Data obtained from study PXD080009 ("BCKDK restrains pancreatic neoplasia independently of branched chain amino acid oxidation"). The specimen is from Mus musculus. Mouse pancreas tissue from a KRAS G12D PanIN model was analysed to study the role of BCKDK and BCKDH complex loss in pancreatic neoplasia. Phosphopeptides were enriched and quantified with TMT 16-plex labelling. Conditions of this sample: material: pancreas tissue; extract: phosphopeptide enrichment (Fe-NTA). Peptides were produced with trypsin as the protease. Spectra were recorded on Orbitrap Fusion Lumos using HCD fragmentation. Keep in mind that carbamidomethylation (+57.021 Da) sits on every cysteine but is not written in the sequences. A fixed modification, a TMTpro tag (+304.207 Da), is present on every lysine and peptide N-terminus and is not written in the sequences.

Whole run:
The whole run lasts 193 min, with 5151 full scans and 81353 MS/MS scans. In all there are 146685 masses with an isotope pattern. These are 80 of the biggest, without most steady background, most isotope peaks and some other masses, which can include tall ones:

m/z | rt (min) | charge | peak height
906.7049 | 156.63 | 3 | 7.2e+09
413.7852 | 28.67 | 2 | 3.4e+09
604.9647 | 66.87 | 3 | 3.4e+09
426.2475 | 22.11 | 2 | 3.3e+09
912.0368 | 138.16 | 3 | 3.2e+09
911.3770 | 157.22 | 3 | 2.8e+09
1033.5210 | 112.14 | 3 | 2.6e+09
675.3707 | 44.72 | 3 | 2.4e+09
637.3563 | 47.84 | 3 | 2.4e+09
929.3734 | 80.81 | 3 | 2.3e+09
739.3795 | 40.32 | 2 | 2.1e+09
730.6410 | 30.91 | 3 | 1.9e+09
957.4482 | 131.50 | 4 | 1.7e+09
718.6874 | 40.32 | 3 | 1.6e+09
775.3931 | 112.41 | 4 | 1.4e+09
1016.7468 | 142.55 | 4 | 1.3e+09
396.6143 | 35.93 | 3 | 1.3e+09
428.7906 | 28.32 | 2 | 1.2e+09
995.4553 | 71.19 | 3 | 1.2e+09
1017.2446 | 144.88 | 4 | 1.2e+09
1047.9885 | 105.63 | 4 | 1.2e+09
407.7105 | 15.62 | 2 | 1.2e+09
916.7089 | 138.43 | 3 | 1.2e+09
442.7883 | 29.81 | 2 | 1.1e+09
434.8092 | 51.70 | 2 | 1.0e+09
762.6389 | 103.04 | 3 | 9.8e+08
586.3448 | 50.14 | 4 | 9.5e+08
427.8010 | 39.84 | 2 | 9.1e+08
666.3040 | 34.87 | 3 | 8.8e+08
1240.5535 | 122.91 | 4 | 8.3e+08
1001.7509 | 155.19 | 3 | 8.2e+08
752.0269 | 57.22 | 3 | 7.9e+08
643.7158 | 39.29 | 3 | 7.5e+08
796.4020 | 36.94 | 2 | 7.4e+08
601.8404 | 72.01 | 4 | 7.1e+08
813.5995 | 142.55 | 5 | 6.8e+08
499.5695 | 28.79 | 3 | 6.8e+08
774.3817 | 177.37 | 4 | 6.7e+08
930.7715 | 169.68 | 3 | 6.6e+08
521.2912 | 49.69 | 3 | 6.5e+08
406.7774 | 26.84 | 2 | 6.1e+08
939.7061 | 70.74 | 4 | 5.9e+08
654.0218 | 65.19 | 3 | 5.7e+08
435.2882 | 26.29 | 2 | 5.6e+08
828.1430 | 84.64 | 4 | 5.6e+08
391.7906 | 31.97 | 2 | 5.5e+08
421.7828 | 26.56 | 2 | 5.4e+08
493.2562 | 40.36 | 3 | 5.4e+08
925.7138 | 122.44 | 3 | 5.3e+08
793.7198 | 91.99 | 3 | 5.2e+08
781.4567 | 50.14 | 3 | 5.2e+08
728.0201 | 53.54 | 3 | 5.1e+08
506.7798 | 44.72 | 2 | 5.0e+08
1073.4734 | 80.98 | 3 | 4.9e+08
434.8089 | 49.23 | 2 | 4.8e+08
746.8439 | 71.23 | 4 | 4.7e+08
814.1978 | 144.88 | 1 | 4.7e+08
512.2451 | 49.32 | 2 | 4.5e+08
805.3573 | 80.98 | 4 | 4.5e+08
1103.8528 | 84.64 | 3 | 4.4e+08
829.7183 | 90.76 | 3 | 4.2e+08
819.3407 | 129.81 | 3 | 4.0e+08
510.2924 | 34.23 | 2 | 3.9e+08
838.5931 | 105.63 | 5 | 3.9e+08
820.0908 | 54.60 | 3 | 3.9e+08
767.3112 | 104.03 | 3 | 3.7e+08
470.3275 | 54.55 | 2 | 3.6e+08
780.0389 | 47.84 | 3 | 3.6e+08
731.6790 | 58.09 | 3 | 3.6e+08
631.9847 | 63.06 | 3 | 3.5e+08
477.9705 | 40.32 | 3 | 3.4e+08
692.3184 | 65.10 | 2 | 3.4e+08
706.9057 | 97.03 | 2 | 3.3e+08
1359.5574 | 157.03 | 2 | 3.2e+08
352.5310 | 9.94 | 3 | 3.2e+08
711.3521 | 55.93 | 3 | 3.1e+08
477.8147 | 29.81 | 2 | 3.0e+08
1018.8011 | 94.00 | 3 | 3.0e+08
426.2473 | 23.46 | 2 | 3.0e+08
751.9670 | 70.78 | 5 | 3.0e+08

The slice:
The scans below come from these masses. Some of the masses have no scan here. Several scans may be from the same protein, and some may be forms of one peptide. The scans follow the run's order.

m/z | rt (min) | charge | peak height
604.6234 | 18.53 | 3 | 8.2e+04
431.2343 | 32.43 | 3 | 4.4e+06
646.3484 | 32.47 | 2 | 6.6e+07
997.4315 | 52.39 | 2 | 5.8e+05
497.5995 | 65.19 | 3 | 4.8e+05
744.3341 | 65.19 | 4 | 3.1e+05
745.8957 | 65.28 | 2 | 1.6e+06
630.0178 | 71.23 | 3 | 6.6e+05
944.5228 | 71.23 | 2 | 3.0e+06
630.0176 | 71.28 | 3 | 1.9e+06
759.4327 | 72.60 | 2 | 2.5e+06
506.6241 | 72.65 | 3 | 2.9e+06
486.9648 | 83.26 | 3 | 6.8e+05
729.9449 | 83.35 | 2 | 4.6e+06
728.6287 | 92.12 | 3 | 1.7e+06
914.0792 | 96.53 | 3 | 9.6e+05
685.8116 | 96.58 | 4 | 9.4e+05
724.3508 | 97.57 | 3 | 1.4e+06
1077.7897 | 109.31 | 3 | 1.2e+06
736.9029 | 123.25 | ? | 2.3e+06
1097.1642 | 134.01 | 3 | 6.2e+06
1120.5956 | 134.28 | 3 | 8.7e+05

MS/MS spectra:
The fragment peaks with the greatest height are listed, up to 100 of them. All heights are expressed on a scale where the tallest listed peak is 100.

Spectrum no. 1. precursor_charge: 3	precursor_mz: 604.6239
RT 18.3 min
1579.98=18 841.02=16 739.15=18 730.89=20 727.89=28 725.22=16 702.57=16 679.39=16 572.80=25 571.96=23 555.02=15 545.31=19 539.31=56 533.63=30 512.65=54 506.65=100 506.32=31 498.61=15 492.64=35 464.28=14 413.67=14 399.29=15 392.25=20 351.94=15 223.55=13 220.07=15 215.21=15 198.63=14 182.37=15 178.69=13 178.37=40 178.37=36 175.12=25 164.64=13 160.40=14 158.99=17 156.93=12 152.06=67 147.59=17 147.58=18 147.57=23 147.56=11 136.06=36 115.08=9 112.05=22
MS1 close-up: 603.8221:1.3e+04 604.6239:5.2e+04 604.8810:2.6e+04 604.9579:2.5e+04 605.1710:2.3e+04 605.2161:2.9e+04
Sequence: no peptide assigned

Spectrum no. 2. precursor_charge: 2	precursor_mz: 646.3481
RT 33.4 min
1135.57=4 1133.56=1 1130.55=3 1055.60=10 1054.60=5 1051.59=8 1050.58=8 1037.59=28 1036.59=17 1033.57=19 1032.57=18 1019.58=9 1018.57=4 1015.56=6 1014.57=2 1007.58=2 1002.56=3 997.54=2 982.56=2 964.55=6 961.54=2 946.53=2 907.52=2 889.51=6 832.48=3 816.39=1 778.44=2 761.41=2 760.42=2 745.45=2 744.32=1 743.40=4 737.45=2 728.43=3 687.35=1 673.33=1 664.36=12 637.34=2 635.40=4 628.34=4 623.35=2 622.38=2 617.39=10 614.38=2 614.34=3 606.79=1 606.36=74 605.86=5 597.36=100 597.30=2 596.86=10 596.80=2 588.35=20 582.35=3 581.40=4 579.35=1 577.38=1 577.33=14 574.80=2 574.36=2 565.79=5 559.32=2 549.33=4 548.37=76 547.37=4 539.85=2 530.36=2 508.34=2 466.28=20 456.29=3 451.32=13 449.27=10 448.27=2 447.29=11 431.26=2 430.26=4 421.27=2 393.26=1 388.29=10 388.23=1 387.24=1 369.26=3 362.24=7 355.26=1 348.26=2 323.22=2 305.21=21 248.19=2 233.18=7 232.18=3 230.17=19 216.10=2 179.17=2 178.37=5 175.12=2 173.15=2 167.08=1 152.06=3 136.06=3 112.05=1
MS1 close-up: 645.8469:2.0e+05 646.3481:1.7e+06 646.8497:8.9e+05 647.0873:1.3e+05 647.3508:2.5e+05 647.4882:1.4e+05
Sequence: GSGGT[Phospho]PK - 0.90
Source protein: Cap-specific mRNA (nucleoside-2'-O-)-methyltransferase 1 (Cmtr1, Q9DBC3)
Fragment annotation:
- 305.21: intact tag
- 362.24: b1
- 421.27: a2
- 431.26: b2-H2O
- 449.27: b2
- 451.32: y1
- 530.36: y2-H2O
- 548.37: y2
- 597.36: prec-H3PO4++
- 637.34: prec-H2O++
- 743.40: b6-H3PO4
- 744.32: b5
- 745.45: y5-H3PO4
- 832.48: y6-H3PO4

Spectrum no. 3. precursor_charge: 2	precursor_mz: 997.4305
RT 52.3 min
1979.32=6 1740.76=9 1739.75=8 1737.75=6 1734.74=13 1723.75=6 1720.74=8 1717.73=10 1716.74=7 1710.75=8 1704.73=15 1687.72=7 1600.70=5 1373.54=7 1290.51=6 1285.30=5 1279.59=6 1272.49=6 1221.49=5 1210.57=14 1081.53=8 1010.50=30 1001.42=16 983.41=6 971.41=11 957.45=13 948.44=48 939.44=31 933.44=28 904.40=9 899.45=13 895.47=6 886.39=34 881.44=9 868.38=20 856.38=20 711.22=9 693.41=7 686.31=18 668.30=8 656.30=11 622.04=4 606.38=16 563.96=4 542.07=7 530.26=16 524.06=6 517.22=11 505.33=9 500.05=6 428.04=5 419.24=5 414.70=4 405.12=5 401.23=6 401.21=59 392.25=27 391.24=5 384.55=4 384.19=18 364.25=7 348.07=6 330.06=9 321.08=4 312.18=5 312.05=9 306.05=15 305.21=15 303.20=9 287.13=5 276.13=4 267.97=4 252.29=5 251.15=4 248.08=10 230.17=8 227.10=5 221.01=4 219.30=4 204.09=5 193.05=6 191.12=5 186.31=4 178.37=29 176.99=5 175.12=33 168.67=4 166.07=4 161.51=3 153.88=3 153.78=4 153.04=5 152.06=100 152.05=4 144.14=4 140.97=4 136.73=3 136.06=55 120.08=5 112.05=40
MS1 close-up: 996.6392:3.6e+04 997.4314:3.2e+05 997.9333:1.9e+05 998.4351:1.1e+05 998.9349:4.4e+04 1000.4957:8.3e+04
Sequence: SLTSSDDAES[Phospho]SEPER - 0.50; alternatively SLTSSDDAESS[Phospho]EPER - 0.50
Same sequence; the site is what is uncertain.
Source protein: Biorientation of chromosomes in cell division protein 1-like 1 (Bod1l, E9Q6J5)
Fragment annotation (best match):
- 175.12: y1
- 287.13: y2-NH3
- 305.21: intact tag
- 364.25: a1
- 384.19: y3-NH3
- 392.25: b1
- 401.21: y3
- 405.12: internal SSDD
- 505.33: b2
- 530.26: y4
- 606.38: b3
- 686.31: y6-H3PO4
- 693.41: b4
- 886.39: y8-H3PO4
- 895.47: b6
- 948.44: prec-H3PO4++
- 1001.42: y9-H3PO4
- 1010.50: b7
- 1081.53: b8
- 1210.57: b9
- 1279.59: b10-H3PO4
- 1290.51: y12-H3PO4

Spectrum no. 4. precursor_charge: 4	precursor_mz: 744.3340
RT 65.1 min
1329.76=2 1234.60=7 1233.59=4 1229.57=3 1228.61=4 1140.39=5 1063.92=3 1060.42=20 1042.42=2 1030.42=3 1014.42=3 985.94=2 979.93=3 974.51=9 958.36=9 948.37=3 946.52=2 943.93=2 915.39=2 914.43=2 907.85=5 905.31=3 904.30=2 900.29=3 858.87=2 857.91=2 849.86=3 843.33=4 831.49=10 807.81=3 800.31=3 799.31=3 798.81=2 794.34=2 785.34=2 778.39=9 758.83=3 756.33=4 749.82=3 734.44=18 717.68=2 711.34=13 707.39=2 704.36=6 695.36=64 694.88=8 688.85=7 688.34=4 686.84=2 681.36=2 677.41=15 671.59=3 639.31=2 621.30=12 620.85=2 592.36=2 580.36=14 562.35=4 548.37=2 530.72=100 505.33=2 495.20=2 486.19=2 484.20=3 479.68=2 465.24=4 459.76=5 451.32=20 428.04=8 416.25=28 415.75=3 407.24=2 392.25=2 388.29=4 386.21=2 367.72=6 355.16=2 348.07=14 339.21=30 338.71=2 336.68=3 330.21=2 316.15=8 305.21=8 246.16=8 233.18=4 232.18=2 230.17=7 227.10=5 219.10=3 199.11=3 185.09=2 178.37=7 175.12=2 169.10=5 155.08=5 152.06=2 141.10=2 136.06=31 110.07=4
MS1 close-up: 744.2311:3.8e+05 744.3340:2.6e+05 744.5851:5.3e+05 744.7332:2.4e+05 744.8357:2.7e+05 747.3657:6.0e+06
Sequence: CSS[Phospho]PVDMDHSNAEGGQSPGPEK - 0.80; alternatively CS[Phospho]SPVDMDHSNAEGGQSPGPEK - 0.15
Same sequence; the site is what is uncertain.
Source protein: Serine/threonine-protein phosphatase 6 regulatory subunit 2 (Ppp6r2, Q8R3Q2)
Fragment annotation (best match):
- 110.07: imm(H)
- 305.21: intact tag
- 330.21: y3-H2O++
- 339.21: y3++
- 367.72: y4++
- 407.24: y5-H2O++
- 416.25: y5++
- 451.32: y1
- 459.76: y6++
- 465.24: b1
- 562.35: y2-H2O
- 580.36: y2
- 621.30: b3-H3PO4
- 677.41: y3
- 734.44: y4
- 758.83: b11-H3PO4++
- 794.34: b12-H3PO4++
- 798.81: b11-H2O++
- 799.31: b11-NH3++
- 807.81: b11++
- 831.49: y5
- 843.33: b12++
- 858.87: b13-H3PO4++
- 907.85: b13++
- 915.39: b5
- 1030.42: b6
- 1063.92: b17-NH3++

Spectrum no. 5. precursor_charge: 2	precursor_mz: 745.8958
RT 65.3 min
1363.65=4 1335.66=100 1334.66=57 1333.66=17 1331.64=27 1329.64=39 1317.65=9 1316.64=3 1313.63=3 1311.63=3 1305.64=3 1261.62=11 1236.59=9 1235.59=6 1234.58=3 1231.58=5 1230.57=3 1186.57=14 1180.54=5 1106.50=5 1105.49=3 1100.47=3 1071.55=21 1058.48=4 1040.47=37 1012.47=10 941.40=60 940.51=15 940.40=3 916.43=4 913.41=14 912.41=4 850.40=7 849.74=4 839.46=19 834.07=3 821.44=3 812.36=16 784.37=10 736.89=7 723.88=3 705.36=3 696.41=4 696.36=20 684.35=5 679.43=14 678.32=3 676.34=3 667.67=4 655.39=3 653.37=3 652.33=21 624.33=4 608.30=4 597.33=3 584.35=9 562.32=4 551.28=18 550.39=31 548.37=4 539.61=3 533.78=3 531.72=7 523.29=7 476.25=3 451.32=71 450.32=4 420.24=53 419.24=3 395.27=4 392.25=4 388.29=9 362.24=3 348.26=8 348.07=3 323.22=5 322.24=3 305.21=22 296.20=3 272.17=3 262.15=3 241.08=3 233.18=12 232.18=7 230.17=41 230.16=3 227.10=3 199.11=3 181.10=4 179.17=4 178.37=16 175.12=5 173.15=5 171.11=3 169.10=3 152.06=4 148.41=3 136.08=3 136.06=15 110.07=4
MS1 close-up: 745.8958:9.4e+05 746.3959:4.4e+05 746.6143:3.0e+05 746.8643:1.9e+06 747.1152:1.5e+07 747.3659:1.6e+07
Sequence: DMTCEVK - 0.99
Source protein: Regenerating islet-derived protein 3-beta (Reg3b, P35230)
Fragment annotation:
- 305.21: intact tag
- 392.25: a1
- 420.24: b1
- 451.32: y1
- 523.29: a2
- 550.39: y2
- 551.28: b2
- 624.33: a3
- 652.33: b3
- 679.43: y3
- 736.89: prec-H2O++
- 784.37: a4
- 812.36: b4
- 839.46: y4
- 913.41: a5
- 940.51: y5
- 941.40: b5
- 1012.47: a6
- 1040.47: b6
- 1071.55: y6

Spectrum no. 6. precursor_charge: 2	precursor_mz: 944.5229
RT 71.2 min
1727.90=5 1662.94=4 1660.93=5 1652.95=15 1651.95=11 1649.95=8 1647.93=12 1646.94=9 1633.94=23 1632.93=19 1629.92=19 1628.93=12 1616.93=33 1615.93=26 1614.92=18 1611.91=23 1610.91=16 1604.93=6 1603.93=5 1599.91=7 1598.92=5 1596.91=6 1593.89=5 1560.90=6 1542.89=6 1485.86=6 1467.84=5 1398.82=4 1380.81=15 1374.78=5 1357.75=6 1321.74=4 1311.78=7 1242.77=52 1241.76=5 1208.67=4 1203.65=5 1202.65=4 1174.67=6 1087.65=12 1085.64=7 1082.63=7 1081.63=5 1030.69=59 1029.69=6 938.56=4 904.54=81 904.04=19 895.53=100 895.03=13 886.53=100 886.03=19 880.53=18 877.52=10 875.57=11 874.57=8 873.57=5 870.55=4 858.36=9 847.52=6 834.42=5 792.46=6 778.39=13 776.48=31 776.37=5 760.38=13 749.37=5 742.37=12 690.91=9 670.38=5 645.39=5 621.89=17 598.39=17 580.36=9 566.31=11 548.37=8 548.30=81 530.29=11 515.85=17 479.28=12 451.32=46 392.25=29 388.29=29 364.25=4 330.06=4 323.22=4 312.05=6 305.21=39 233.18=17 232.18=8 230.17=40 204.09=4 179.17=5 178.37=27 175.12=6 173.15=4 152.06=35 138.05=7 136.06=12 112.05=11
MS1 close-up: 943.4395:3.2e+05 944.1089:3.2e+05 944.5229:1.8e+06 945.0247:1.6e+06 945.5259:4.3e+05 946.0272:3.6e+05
Sequence: SSS[Phospho]PDKFK - 0.85
Fragment annotation:
- 305.21: intact tag
- 364.25: a1
- 392.25: b1
- 451.32: y1
- 479.28: b2
- 548.30: b3-H3PO4
- 598.39: y2
- 621.89: y5++
- 645.39: internal PDK
- 670.38: b7-H3PO4++
- 760.38: b5-H3PO4
- 792.46: internal PDKF
- 858.36: b5
- 895.53: prec-H3PO4++
- 1030.69: y3
- 1242.77: y5
- 1398.82: y7-H3PO4

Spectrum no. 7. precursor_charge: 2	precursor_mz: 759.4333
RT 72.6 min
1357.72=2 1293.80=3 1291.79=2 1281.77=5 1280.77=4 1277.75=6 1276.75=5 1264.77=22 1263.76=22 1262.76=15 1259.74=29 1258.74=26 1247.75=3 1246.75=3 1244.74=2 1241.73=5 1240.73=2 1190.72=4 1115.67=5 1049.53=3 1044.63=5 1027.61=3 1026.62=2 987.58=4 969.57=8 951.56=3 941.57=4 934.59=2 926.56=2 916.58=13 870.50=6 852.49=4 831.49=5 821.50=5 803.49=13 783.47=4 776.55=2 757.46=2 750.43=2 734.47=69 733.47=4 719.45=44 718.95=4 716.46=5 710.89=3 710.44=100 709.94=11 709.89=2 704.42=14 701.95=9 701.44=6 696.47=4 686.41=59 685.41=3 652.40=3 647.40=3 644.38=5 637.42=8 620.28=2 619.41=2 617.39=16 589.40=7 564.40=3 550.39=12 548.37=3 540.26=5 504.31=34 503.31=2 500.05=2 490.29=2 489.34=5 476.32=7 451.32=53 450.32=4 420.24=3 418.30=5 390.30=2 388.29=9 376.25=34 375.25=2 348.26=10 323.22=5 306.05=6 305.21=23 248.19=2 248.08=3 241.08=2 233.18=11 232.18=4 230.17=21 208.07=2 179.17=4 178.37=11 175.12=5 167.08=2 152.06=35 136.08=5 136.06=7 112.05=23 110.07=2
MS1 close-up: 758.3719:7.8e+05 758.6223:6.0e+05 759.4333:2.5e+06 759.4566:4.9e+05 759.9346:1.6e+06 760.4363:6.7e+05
Sequence: AQLS[Phospho]PSVK - 0.99
Source protein: Biorientation of chromosomes in cell division protein 1-like 1 (Bod1l, E9Q6J5)
Fragment annotation:
- 305.21: intact tag
- 348.26: a1
- 376.25: b1
- 451.32: y1
- 476.32: a2
- 504.31: b2
- 550.39: y2
- 589.40: a3
- 617.39: b3
- 619.41: y3-H2O
- 637.42: y3
- 686.41: b4-H3PO4
- 710.44: prec-H3PO4++
- 716.46: y4-H2O
- 734.47: y4
- 750.43: prec-H2O++
- 783.47: b5-H3PO4
- 803.49: y5-H3PO4
- 870.50: b6-H3PO4
- 916.58: y6-H3PO4
- 969.57: b7-H3PO4
- 1044.63: y7-H3PO4
- 1049.53: b7-H2O

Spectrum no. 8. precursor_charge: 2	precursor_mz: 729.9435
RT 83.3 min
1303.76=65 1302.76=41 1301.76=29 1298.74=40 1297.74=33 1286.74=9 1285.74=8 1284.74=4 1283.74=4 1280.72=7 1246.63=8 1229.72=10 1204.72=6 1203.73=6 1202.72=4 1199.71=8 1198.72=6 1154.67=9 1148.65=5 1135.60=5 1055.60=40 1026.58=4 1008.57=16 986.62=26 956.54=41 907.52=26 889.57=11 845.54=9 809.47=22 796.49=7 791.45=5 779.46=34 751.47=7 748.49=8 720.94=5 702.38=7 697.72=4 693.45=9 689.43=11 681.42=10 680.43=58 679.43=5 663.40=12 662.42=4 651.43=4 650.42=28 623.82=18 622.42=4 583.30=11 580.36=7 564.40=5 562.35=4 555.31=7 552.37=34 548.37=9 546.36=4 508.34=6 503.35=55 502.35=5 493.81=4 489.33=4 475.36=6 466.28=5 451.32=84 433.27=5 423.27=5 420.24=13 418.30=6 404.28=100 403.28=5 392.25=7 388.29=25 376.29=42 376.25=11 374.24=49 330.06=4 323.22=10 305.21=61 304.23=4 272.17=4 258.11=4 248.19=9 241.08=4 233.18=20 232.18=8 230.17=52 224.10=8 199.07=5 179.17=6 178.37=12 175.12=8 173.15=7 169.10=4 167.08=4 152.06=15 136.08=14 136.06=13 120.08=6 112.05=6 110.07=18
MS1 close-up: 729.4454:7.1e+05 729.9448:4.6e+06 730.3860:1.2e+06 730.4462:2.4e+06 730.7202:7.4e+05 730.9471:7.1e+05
Sequence: VVFEQTK - 0.99
Source protein: Triosephosphate isomerase (Tpi1, P17751)
Fragment annotation:
- 120.08: imm(F)
- 305.21: intact tag
- 376.29: a1
- 404.28: b1
- 451.32: y1
- 475.36: a2
- 503.35: b2
- 552.37: y2
- 622.42: a3
- 650.42: b3
- 662.42: y3-H2O
- 663.40: y3-NH3
- 680.43: y3
- 720.94: prec-H2O++
- 751.47: a4
- 779.46: b4
- 791.45: y4-H2O
- 809.47: y4
- 907.52: b5
- 956.54: y5
- 1008.57: b6
- 1055.60: y6

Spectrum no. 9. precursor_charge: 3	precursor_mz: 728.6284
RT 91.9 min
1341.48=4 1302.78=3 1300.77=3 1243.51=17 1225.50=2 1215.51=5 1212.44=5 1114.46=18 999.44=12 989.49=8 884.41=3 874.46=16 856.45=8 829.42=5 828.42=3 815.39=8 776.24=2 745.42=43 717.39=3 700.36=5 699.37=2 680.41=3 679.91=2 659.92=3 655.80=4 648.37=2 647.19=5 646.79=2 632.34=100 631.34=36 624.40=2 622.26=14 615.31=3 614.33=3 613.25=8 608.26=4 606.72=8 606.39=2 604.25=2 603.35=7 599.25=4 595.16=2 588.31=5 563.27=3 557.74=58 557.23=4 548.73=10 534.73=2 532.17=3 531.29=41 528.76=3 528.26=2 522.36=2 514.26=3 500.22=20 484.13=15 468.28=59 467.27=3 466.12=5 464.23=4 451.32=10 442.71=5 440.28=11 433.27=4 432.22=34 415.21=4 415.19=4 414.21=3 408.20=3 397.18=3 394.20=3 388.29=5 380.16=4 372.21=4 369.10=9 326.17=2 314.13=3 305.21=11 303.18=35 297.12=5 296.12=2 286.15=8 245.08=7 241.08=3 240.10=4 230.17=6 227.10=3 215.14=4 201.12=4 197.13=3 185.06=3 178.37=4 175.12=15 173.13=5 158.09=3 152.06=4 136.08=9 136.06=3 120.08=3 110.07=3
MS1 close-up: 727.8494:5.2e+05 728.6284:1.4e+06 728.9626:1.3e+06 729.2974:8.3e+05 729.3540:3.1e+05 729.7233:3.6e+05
Sequence: YYS[Phospho]DS[Phospho]DDELTVEQR - 0.99
Source protein: Biorientation of chromosomes in cell division protein 1-like 1 (Bod1l, E9Q6J5)
Fragment annotation:
- 136.08: imm(Y)
- 158.09: y1-NH3
- 173.13: internal TV-CO
- 175.12: y1
- 197.13: internal LT-H2O
- 201.12: internal TV
- 215.14: internal LT
- 245.08: internal DE
- 286.15: y2-NH3
- 303.18: y2
- 305.21: intact tag
- 414.21: y3-H2O
- 415.19: y3-NH3
- 432.22: y3
- 440.28: a1
- 468.28: b1
- 514.26: y4-NH3
- 531.29: y4
- 603.35: a2
- 614.33: y5-H2O
- 615.31: y5-NH3
- 631.34: b2
- 632.34: y5
- 700.36: b3-H3PO4
- 745.42: y6
- 815.39: b4-H3PO4
- 856.45: y7-H2O
- 874.46: y7
- 989.49: y8
- 1212.44: b7-H3PO4
- 1341.48: b8-H3PO4

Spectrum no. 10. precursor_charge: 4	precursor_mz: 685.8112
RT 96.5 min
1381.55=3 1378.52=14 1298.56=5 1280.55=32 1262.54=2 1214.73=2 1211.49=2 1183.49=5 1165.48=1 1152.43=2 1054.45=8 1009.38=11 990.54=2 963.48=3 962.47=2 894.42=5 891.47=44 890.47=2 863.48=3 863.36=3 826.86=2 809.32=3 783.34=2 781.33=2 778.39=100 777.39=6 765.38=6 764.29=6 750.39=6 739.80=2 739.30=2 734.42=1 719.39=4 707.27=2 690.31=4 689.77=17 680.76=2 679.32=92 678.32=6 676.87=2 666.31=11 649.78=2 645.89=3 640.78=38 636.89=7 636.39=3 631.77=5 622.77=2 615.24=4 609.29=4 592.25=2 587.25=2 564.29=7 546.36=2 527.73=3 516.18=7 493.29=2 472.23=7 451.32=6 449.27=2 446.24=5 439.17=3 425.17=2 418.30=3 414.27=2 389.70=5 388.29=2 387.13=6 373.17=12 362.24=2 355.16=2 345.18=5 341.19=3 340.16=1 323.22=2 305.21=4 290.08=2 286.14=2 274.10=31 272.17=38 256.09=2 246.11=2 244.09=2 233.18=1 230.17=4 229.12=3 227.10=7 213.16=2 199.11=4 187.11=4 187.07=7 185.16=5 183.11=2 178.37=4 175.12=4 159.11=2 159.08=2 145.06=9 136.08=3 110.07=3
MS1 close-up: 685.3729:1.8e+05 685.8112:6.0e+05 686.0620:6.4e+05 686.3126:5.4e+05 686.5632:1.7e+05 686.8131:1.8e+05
Sequence: GSDDVLVSGEVPECEVGHMS[Phospho]PR - 0.99
Source protein: Biorientation of chromosomes in cell division protein 1-like 1 (Bod1l, E9Q6J5)
Fragment annotation:
- 110.07: imm(H)
- 145.06: internal SG
- 159.08: internal GE-CO
- 159.11: internal VS-CO
- 175.12: y1
- 185.16: internal VL-CO
- 187.07: internal GE
- 187.11: internal VS
- 199.11: internal PE-CO
- 213.16: internal VL
- 227.10: internal PE
- 229.12: internal EV
- 256.09: internal SGE-H2O
- 272.17: y2
- 274.10: internal SGE
- 286.14: internal GEV
- 290.08: internal EC
- 305.21: intact tag
- 341.19: y3-H3PO4
- 362.24: b1
- 373.17: internal VSGE
- 387.13: internal PEC
- 439.17: y3
- 449.27: b2
- 472.23: y4-H3PO4
- 516.18: internal PECE
- 527.73: y9-H3PO4++
- 564.29: b3
- 592.25: y10-H3PO4++
- 609.29: y5-H3PO4
- 615.24: internal PECEV
- 640.78: y11-H3PO4++
- 666.31: y6-H3PO4
- 679.32: b4
- 680.76: y11-H2O++
- 689.77: y11++
- 690.31: y12-H3PO4++
- 707.27: y5
- 739.30: y12++
- 739.80: y12++ isotope
- 750.39: a5
- 764.29: y6
- 765.38: y7-H3PO4
- 778.39: b5
- 783.34: y14-H3PO4++
- 826.86: y15-H3PO4++
- 863.36: y7
- 863.48: a6
- 891.47: b6
- 894.42: y8-H3PO4
- 990.54: b7
- 1054.45: y9-H3PO4
- 1152.43: y9
- 1183.49: y10-H3PO4
- 1280.55: y11-H3PO4
- 1378.52: y11

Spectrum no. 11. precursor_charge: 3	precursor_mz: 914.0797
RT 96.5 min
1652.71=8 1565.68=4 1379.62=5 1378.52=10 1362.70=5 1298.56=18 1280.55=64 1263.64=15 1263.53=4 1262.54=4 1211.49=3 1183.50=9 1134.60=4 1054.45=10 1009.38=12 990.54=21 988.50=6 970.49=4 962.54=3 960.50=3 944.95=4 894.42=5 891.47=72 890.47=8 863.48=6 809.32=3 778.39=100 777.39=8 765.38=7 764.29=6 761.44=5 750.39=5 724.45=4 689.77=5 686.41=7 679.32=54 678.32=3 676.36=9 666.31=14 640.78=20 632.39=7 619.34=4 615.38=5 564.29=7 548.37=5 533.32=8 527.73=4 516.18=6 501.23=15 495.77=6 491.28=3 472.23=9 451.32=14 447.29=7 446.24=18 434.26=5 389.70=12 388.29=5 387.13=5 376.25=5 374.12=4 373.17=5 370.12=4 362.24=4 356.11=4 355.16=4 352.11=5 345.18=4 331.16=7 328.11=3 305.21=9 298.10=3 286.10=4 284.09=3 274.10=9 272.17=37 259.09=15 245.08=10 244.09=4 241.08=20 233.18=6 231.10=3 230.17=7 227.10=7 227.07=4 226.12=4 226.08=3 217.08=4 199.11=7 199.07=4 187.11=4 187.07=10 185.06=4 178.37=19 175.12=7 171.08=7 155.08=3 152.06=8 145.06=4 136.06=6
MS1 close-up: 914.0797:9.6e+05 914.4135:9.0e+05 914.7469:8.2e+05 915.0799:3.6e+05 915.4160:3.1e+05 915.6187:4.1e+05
Same neutral mass as scan 10, in a different charge state and at about the same time. Recurring here: that scan's b5, b6, b7, y1, y2, y6, y11 and y11++.
Sequence: GSDDVLVSGEVPECEVGHMS[Phospho]PR - 0.99
Source protein: Biorientation of chromosomes in cell division protein 1-like 1 (Bod1l, E9Q6J5)
Fragment annotation:
- 145.06: internal SG
- 175.12: y1
- 187.07: internal GE
- 187.11: internal VS
- 199.11: internal PE-CO
- 227.10: internal PE
- 272.17: y2
- 274.10: internal SGE
- 305.21: intact tag
- 362.24: b1
- 373.17: internal VSGE
- 387.13: internal PEC
- 472.23: y4-H3PO4
- 516.18: internal PECE
- 527.73: y9-H3PO4++
- 564.29: b3
- 640.78: y11-H3PO4++
- 666.31: y6-H3PO4
- 679.32: b4
- 689.77: y11++
- 750.39: a5
- 764.29: y6
- 765.38: y7-H3PO4
- 778.39: b5
- 863.48: a6
- 891.47: b6
- 894.42: y8-H3PO4
- 962.54: a7
- 990.54: b7
- 1054.45: y9-H3PO4
- 1134.60: b9
- 1183.50: y10-H3PO4
- 1263.64: b10
- 1280.55: y11-H3PO4
- 1362.70: b11
- 1378.52: y11
- 1379.62: y12-H3PO4
- 1565.68: y14-H3PO4
- 1652.71: y15-H3PO4

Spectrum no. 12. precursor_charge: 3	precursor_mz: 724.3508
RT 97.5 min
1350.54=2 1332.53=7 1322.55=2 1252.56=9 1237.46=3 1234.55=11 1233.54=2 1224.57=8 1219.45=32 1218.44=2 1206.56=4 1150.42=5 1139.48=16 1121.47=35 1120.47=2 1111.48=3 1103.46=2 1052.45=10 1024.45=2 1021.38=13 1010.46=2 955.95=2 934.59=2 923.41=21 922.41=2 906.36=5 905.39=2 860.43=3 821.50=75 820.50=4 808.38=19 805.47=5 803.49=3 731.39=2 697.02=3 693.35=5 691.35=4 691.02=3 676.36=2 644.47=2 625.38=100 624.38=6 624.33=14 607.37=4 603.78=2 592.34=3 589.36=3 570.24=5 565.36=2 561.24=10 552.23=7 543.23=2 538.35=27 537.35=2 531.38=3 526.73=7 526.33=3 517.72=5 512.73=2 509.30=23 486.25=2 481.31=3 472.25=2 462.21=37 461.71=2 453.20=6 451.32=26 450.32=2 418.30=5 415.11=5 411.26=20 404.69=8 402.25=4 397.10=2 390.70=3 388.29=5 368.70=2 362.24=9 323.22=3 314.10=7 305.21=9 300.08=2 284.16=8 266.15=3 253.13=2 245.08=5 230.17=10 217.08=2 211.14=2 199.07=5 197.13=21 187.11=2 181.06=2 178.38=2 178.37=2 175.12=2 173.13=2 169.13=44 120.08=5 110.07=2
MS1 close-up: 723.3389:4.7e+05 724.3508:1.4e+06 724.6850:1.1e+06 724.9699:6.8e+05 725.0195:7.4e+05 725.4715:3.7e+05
Sequence: GFDS[Phospho]DDESLPVSSK - 0.99
Source protein: Wings apart-like protein homolog (Wapl, Q65Z40)
Fragment annotation:
- 120.08: imm(F)
- 169.13: internal PV-CO
- 187.11: internal VS
- 197.13: internal PV
- 199.07: internal ES-H2O
- 211.14: internal LP
- 217.08: internal ES
- 245.08: internal DE
- 266.15: internal PVS-H2O
- 284.16: internal PVS
- 305.21: intact tag
- 362.24: b1
- 402.25: y5-H2O++
- 411.26: y5++
- 451.32: y1
- 481.31: a2
- 509.30: b2
- 538.35: y2
- 607.37: y3-H2O
- 624.33: b3
- 625.38: y3
- 693.35: b4-H3PO4
- 803.49: y5-H2O
- 808.38: b5-H3PO4
- 821.50: y5
- 906.36: b5
- 923.41: b6-H3PO4
- 934.59: y6
- 1021.38: b6
- 1052.45: b7-H3PO4
- 1139.48: b8-H3PO4
- 1150.42: b7
- 1219.45: b8-H2O
- 1237.46: b8
- 1252.56: b9-H3PO4
- 1322.55: a9
- 1332.53: b9-H2O
- 1350.54: b9

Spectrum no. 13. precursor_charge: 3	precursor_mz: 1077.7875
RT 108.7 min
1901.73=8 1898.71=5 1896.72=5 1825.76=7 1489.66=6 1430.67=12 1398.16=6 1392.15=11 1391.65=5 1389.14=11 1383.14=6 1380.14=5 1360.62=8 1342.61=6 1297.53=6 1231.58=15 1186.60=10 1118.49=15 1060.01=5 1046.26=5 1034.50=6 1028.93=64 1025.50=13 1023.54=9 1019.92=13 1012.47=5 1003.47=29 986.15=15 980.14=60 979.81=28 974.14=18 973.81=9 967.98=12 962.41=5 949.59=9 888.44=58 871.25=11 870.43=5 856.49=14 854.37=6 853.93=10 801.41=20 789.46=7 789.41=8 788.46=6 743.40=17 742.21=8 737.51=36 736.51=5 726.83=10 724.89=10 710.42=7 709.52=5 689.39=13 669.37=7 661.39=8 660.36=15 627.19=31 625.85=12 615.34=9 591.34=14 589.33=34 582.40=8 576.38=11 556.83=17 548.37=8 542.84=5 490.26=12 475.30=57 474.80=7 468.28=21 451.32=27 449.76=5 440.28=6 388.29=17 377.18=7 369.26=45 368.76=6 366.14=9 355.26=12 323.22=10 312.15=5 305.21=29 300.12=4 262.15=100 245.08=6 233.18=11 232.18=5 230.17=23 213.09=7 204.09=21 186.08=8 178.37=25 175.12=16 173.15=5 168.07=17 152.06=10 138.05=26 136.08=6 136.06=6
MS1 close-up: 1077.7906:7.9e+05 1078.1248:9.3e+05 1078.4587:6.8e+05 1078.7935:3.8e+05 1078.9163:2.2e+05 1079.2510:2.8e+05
Sequence: KPDYS[Phospho]S[Phospho]S[Phospho]EEELDDSPDVLDSR - 0.98
Source protein: Biorientation of chromosomes in cell division protein 1-like 1 (Bod1l, E9Q6J5)
Fragment annotation:
- 136.08: imm(Y)
- 175.12: y1
- 262.15: y2
- 300.12: internal DSP
- 305.21: intact tag
- 312.15: internal PDV
- 369.26: b1++
- 377.18: y3
- 475.30: b3++
- 490.26: y4
- 556.83: b4++
- 589.33: y5
- 591.34: b5-H3PO4++
- 709.52: a1
- 737.51: b1
- 801.41: y7
- 870.43: y8-H2O
- 888.44: y8
- 949.59: b3
- 1003.47: y9
- 1118.49: y10
- 1231.58: y11
- 1342.61: y12-H2O
- 1360.62: y12
- 1489.66: y13

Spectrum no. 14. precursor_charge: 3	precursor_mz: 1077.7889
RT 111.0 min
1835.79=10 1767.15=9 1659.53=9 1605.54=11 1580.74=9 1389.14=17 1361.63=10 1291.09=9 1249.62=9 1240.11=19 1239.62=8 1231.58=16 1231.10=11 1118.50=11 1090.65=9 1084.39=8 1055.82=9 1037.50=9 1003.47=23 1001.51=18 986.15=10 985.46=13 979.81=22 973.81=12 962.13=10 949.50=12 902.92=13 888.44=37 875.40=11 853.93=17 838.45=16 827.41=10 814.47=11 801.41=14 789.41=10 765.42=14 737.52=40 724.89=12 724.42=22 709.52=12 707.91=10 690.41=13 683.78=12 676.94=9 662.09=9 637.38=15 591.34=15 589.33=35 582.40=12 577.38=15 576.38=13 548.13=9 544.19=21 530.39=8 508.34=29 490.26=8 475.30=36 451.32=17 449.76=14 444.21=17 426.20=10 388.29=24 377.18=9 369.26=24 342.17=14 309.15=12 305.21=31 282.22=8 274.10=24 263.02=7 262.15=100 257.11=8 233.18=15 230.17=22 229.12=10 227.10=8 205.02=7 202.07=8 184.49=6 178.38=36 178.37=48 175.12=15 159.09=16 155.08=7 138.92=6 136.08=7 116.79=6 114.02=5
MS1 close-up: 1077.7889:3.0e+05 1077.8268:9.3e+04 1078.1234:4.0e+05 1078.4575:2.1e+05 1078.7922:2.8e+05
The same precursor as scan 13, but 2 min later. Shared peaks include scan 13's y3, y4, y5, y7, y8, y9, y10 and y11.
Sequence: KPDYS[Phospho]S[Phospho]S[Phospho]EEELDDSPDVLDSR - 0.80; alternatively KPDY[Phospho]SS[Phospho]S[Phospho]EEELDDSPDVLDSR - 0.05; alternatively KPDY[Phospho]S[Phospho]SS[Phospho]EEELDDSPDVLDSR - 0.05; alternatively KPDY[Phospho]S[Phospho]S[Phospho]SEEELDDSPDVLDSR - 0.05
Same sequence; the site is what is uncertain.
Source protein: Biorientation of chromosomes in cell division protein 1-like 1 (Bod1l, E9Q6J5)
Fragment annotation (best match):
- 136.08: imm(Y)
- 175.12: y1
- 262.15: y2
- 305.21: intact tag
- 369.26: b1++
- 377.18: y3
- 475.30: b3++
- 490.26: y4
- 589.33: y5
- 591.34: b5-H3PO4++
- 709.52: a1
- 737.52: b1
- 801.41: y7
- 888.44: y8
- 985.46: y9-H2O
- 1003.47: y9
- 1118.50: y10
- 1231.58: y11

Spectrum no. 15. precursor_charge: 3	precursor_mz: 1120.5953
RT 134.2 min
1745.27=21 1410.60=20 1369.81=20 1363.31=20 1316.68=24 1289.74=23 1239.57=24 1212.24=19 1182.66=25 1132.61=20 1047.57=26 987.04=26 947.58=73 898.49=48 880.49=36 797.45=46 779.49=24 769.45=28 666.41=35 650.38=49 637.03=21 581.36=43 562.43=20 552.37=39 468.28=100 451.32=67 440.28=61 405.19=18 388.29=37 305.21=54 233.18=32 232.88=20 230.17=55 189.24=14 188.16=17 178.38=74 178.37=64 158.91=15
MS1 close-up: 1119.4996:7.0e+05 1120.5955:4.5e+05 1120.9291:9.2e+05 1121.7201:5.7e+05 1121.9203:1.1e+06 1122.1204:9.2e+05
Sequence: YLS[Phospho]FTPPEKDGFPSGTPALNTK - 0.70; alternatively YLSFT[Phospho]PPEKDGFPSGTPALNTK - 0.30
Same sequence; the site is what is uncertain.
Source protein: Serine/threonine-protein kinase PAK 2 (Pak2, Q8CIN4)
Fragment annotation (best match):
- 305.21: intact tag
- 440.28: a1
- 451.32: y1
- 468.28: b1
- 552.37: y2
- 581.36: b2
- 650.38: b3-H3PO4
- 666.41: y3
- 779.49: y4
- 797.45: b4-H3PO4
- 898.49: b5-H3PO4
- 947.58: y6
- 987.04: b12-H3PO4++
- 1182.66: y17++
- 1289.74: y10

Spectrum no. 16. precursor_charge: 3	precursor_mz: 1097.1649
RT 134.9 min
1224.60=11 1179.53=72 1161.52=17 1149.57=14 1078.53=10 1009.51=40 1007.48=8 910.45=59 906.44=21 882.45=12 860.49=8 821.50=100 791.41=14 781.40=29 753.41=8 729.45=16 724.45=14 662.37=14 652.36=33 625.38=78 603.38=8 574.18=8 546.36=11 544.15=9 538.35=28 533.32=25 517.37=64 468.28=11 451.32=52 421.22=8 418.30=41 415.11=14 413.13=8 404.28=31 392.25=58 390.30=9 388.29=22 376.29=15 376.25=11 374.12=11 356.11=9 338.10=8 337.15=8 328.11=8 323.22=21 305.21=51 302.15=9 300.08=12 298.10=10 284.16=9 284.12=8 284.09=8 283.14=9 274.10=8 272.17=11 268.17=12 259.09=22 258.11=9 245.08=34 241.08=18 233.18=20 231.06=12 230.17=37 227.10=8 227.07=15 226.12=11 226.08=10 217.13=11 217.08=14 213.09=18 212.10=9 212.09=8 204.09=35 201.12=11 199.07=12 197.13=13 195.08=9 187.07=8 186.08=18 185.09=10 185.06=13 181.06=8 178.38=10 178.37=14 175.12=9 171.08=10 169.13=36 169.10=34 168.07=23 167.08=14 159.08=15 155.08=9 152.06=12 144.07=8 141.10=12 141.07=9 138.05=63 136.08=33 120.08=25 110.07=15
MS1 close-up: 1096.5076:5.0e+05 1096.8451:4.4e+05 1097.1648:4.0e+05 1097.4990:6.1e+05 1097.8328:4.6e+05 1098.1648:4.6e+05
Compared with scan 12, this peptide measures about 1118.44 Da heavier. Shared peaks include that scan's y1, y2, y3 and y5.
Sequence: VEEEDTGDPFGFDSDDES[Phospho]LPVSSK - 0.65; alternatively VEEEDTGDPFGFDS[Phospho]DDESLPVSSK - 0.30
Same sequence; the site is what is uncertain.
Source protein: Wings apart-like protein homolog (Wapl, Q65Z40)
Fragment annotation (best match):
- 120.08: imm(F)
- 274.10: internal DTG
- 284.16: internal PVS
- 302.15: internal PFG
- 305.21: intact tag
- 356.11: internal EED-H2O
- 374.12: internal EED
- 376.29: a1
- 404.28: b1
- 451.32: y1
- 533.32: b2
- 538.35: y2
- 625.38: y3
- 662.37: b3
- 724.45: y4
- 791.41: b4
- 821.50: y5
- 906.44: b5
- 1007.48: b6
- 1161.52: b8-H2O
- 1179.53: b8

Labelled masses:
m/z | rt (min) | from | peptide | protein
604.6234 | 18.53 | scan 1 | not assigned | -
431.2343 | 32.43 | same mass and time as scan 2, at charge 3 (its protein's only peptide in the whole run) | GSGGT[Phospho]PK | Cmtr1 (rests on one peptide)
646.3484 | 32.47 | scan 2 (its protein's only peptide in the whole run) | GSGGT[Phospho]PK | Cmtr1 (rests on one peptide)
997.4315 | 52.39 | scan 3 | SLTSSDDAES[Phospho]SEPER (site uncertain) | Bod1l
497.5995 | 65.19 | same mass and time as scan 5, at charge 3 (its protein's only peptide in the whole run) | DMTCEVK | Reg3b (rests on one peptide)
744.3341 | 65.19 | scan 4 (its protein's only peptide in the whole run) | CSS[Phospho]PVDMDHSNAEGGQSPGPEK (site uncertain) | Ppp6r2 (rests on one peptide)
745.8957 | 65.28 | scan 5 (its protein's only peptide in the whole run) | DMTCEVK | Reg3b (rests on one peptide)
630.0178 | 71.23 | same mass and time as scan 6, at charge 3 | SSS[Phospho]PDKFK | -
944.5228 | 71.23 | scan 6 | SSS[Phospho]PDKFK | -
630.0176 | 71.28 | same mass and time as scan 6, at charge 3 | SSS[Phospho]PDKFK | -
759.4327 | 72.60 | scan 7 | AQLS[Phospho]PSVK | Bod1l
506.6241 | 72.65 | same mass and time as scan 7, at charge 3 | AQLS[Phospho]PSVK | Bod1l
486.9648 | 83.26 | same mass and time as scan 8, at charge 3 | VVFEQTK | Tpi1
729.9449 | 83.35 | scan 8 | VVFEQTK | Tpi1
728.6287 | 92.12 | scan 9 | YYS[Phospho]DS[Phospho]DDELTVEQR | Bod1l
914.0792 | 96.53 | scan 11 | GSDDVLVSGEVPECEVGHMS[Phospho]PR | Bod1l
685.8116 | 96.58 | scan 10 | GSDDVLVSGEVPECEVGHMS[Phospho]PR | Bod1l
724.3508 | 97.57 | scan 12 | GFDS[Phospho]DDESLPVSSK | Wapl
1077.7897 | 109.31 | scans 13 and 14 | KPDYS[Phospho]S[Phospho]S[Phospho]EEELDDSPDVLDSR | Bod1l
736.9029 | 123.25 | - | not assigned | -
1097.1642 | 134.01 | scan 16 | VEEEDTGDPFGFDSDDES[Phospho]LPVSSK (site uncertain) | Wapl
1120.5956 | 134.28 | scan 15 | YLS[Phospho]FTPPEKDGFPSGTPALNTK (site uncertain) | Pak2

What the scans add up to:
- Scans 3, 7, 9, 10, 11, 13 and 14: 5 peptides of Biorientation of chromosomes in cell division protein 1-like 1 (Bod1l, E9Q6J5). These scans cover residues 478-491, 1982-2003, 2710-2730, 2888-2902 and 2997-3004 of its 3032 residues.
- Scans 12 and 16: 2 peptides of Wings apart-like protein homolog (Wapl, Q65Z40). These scans cover residues 64-87 of its 1200 residues.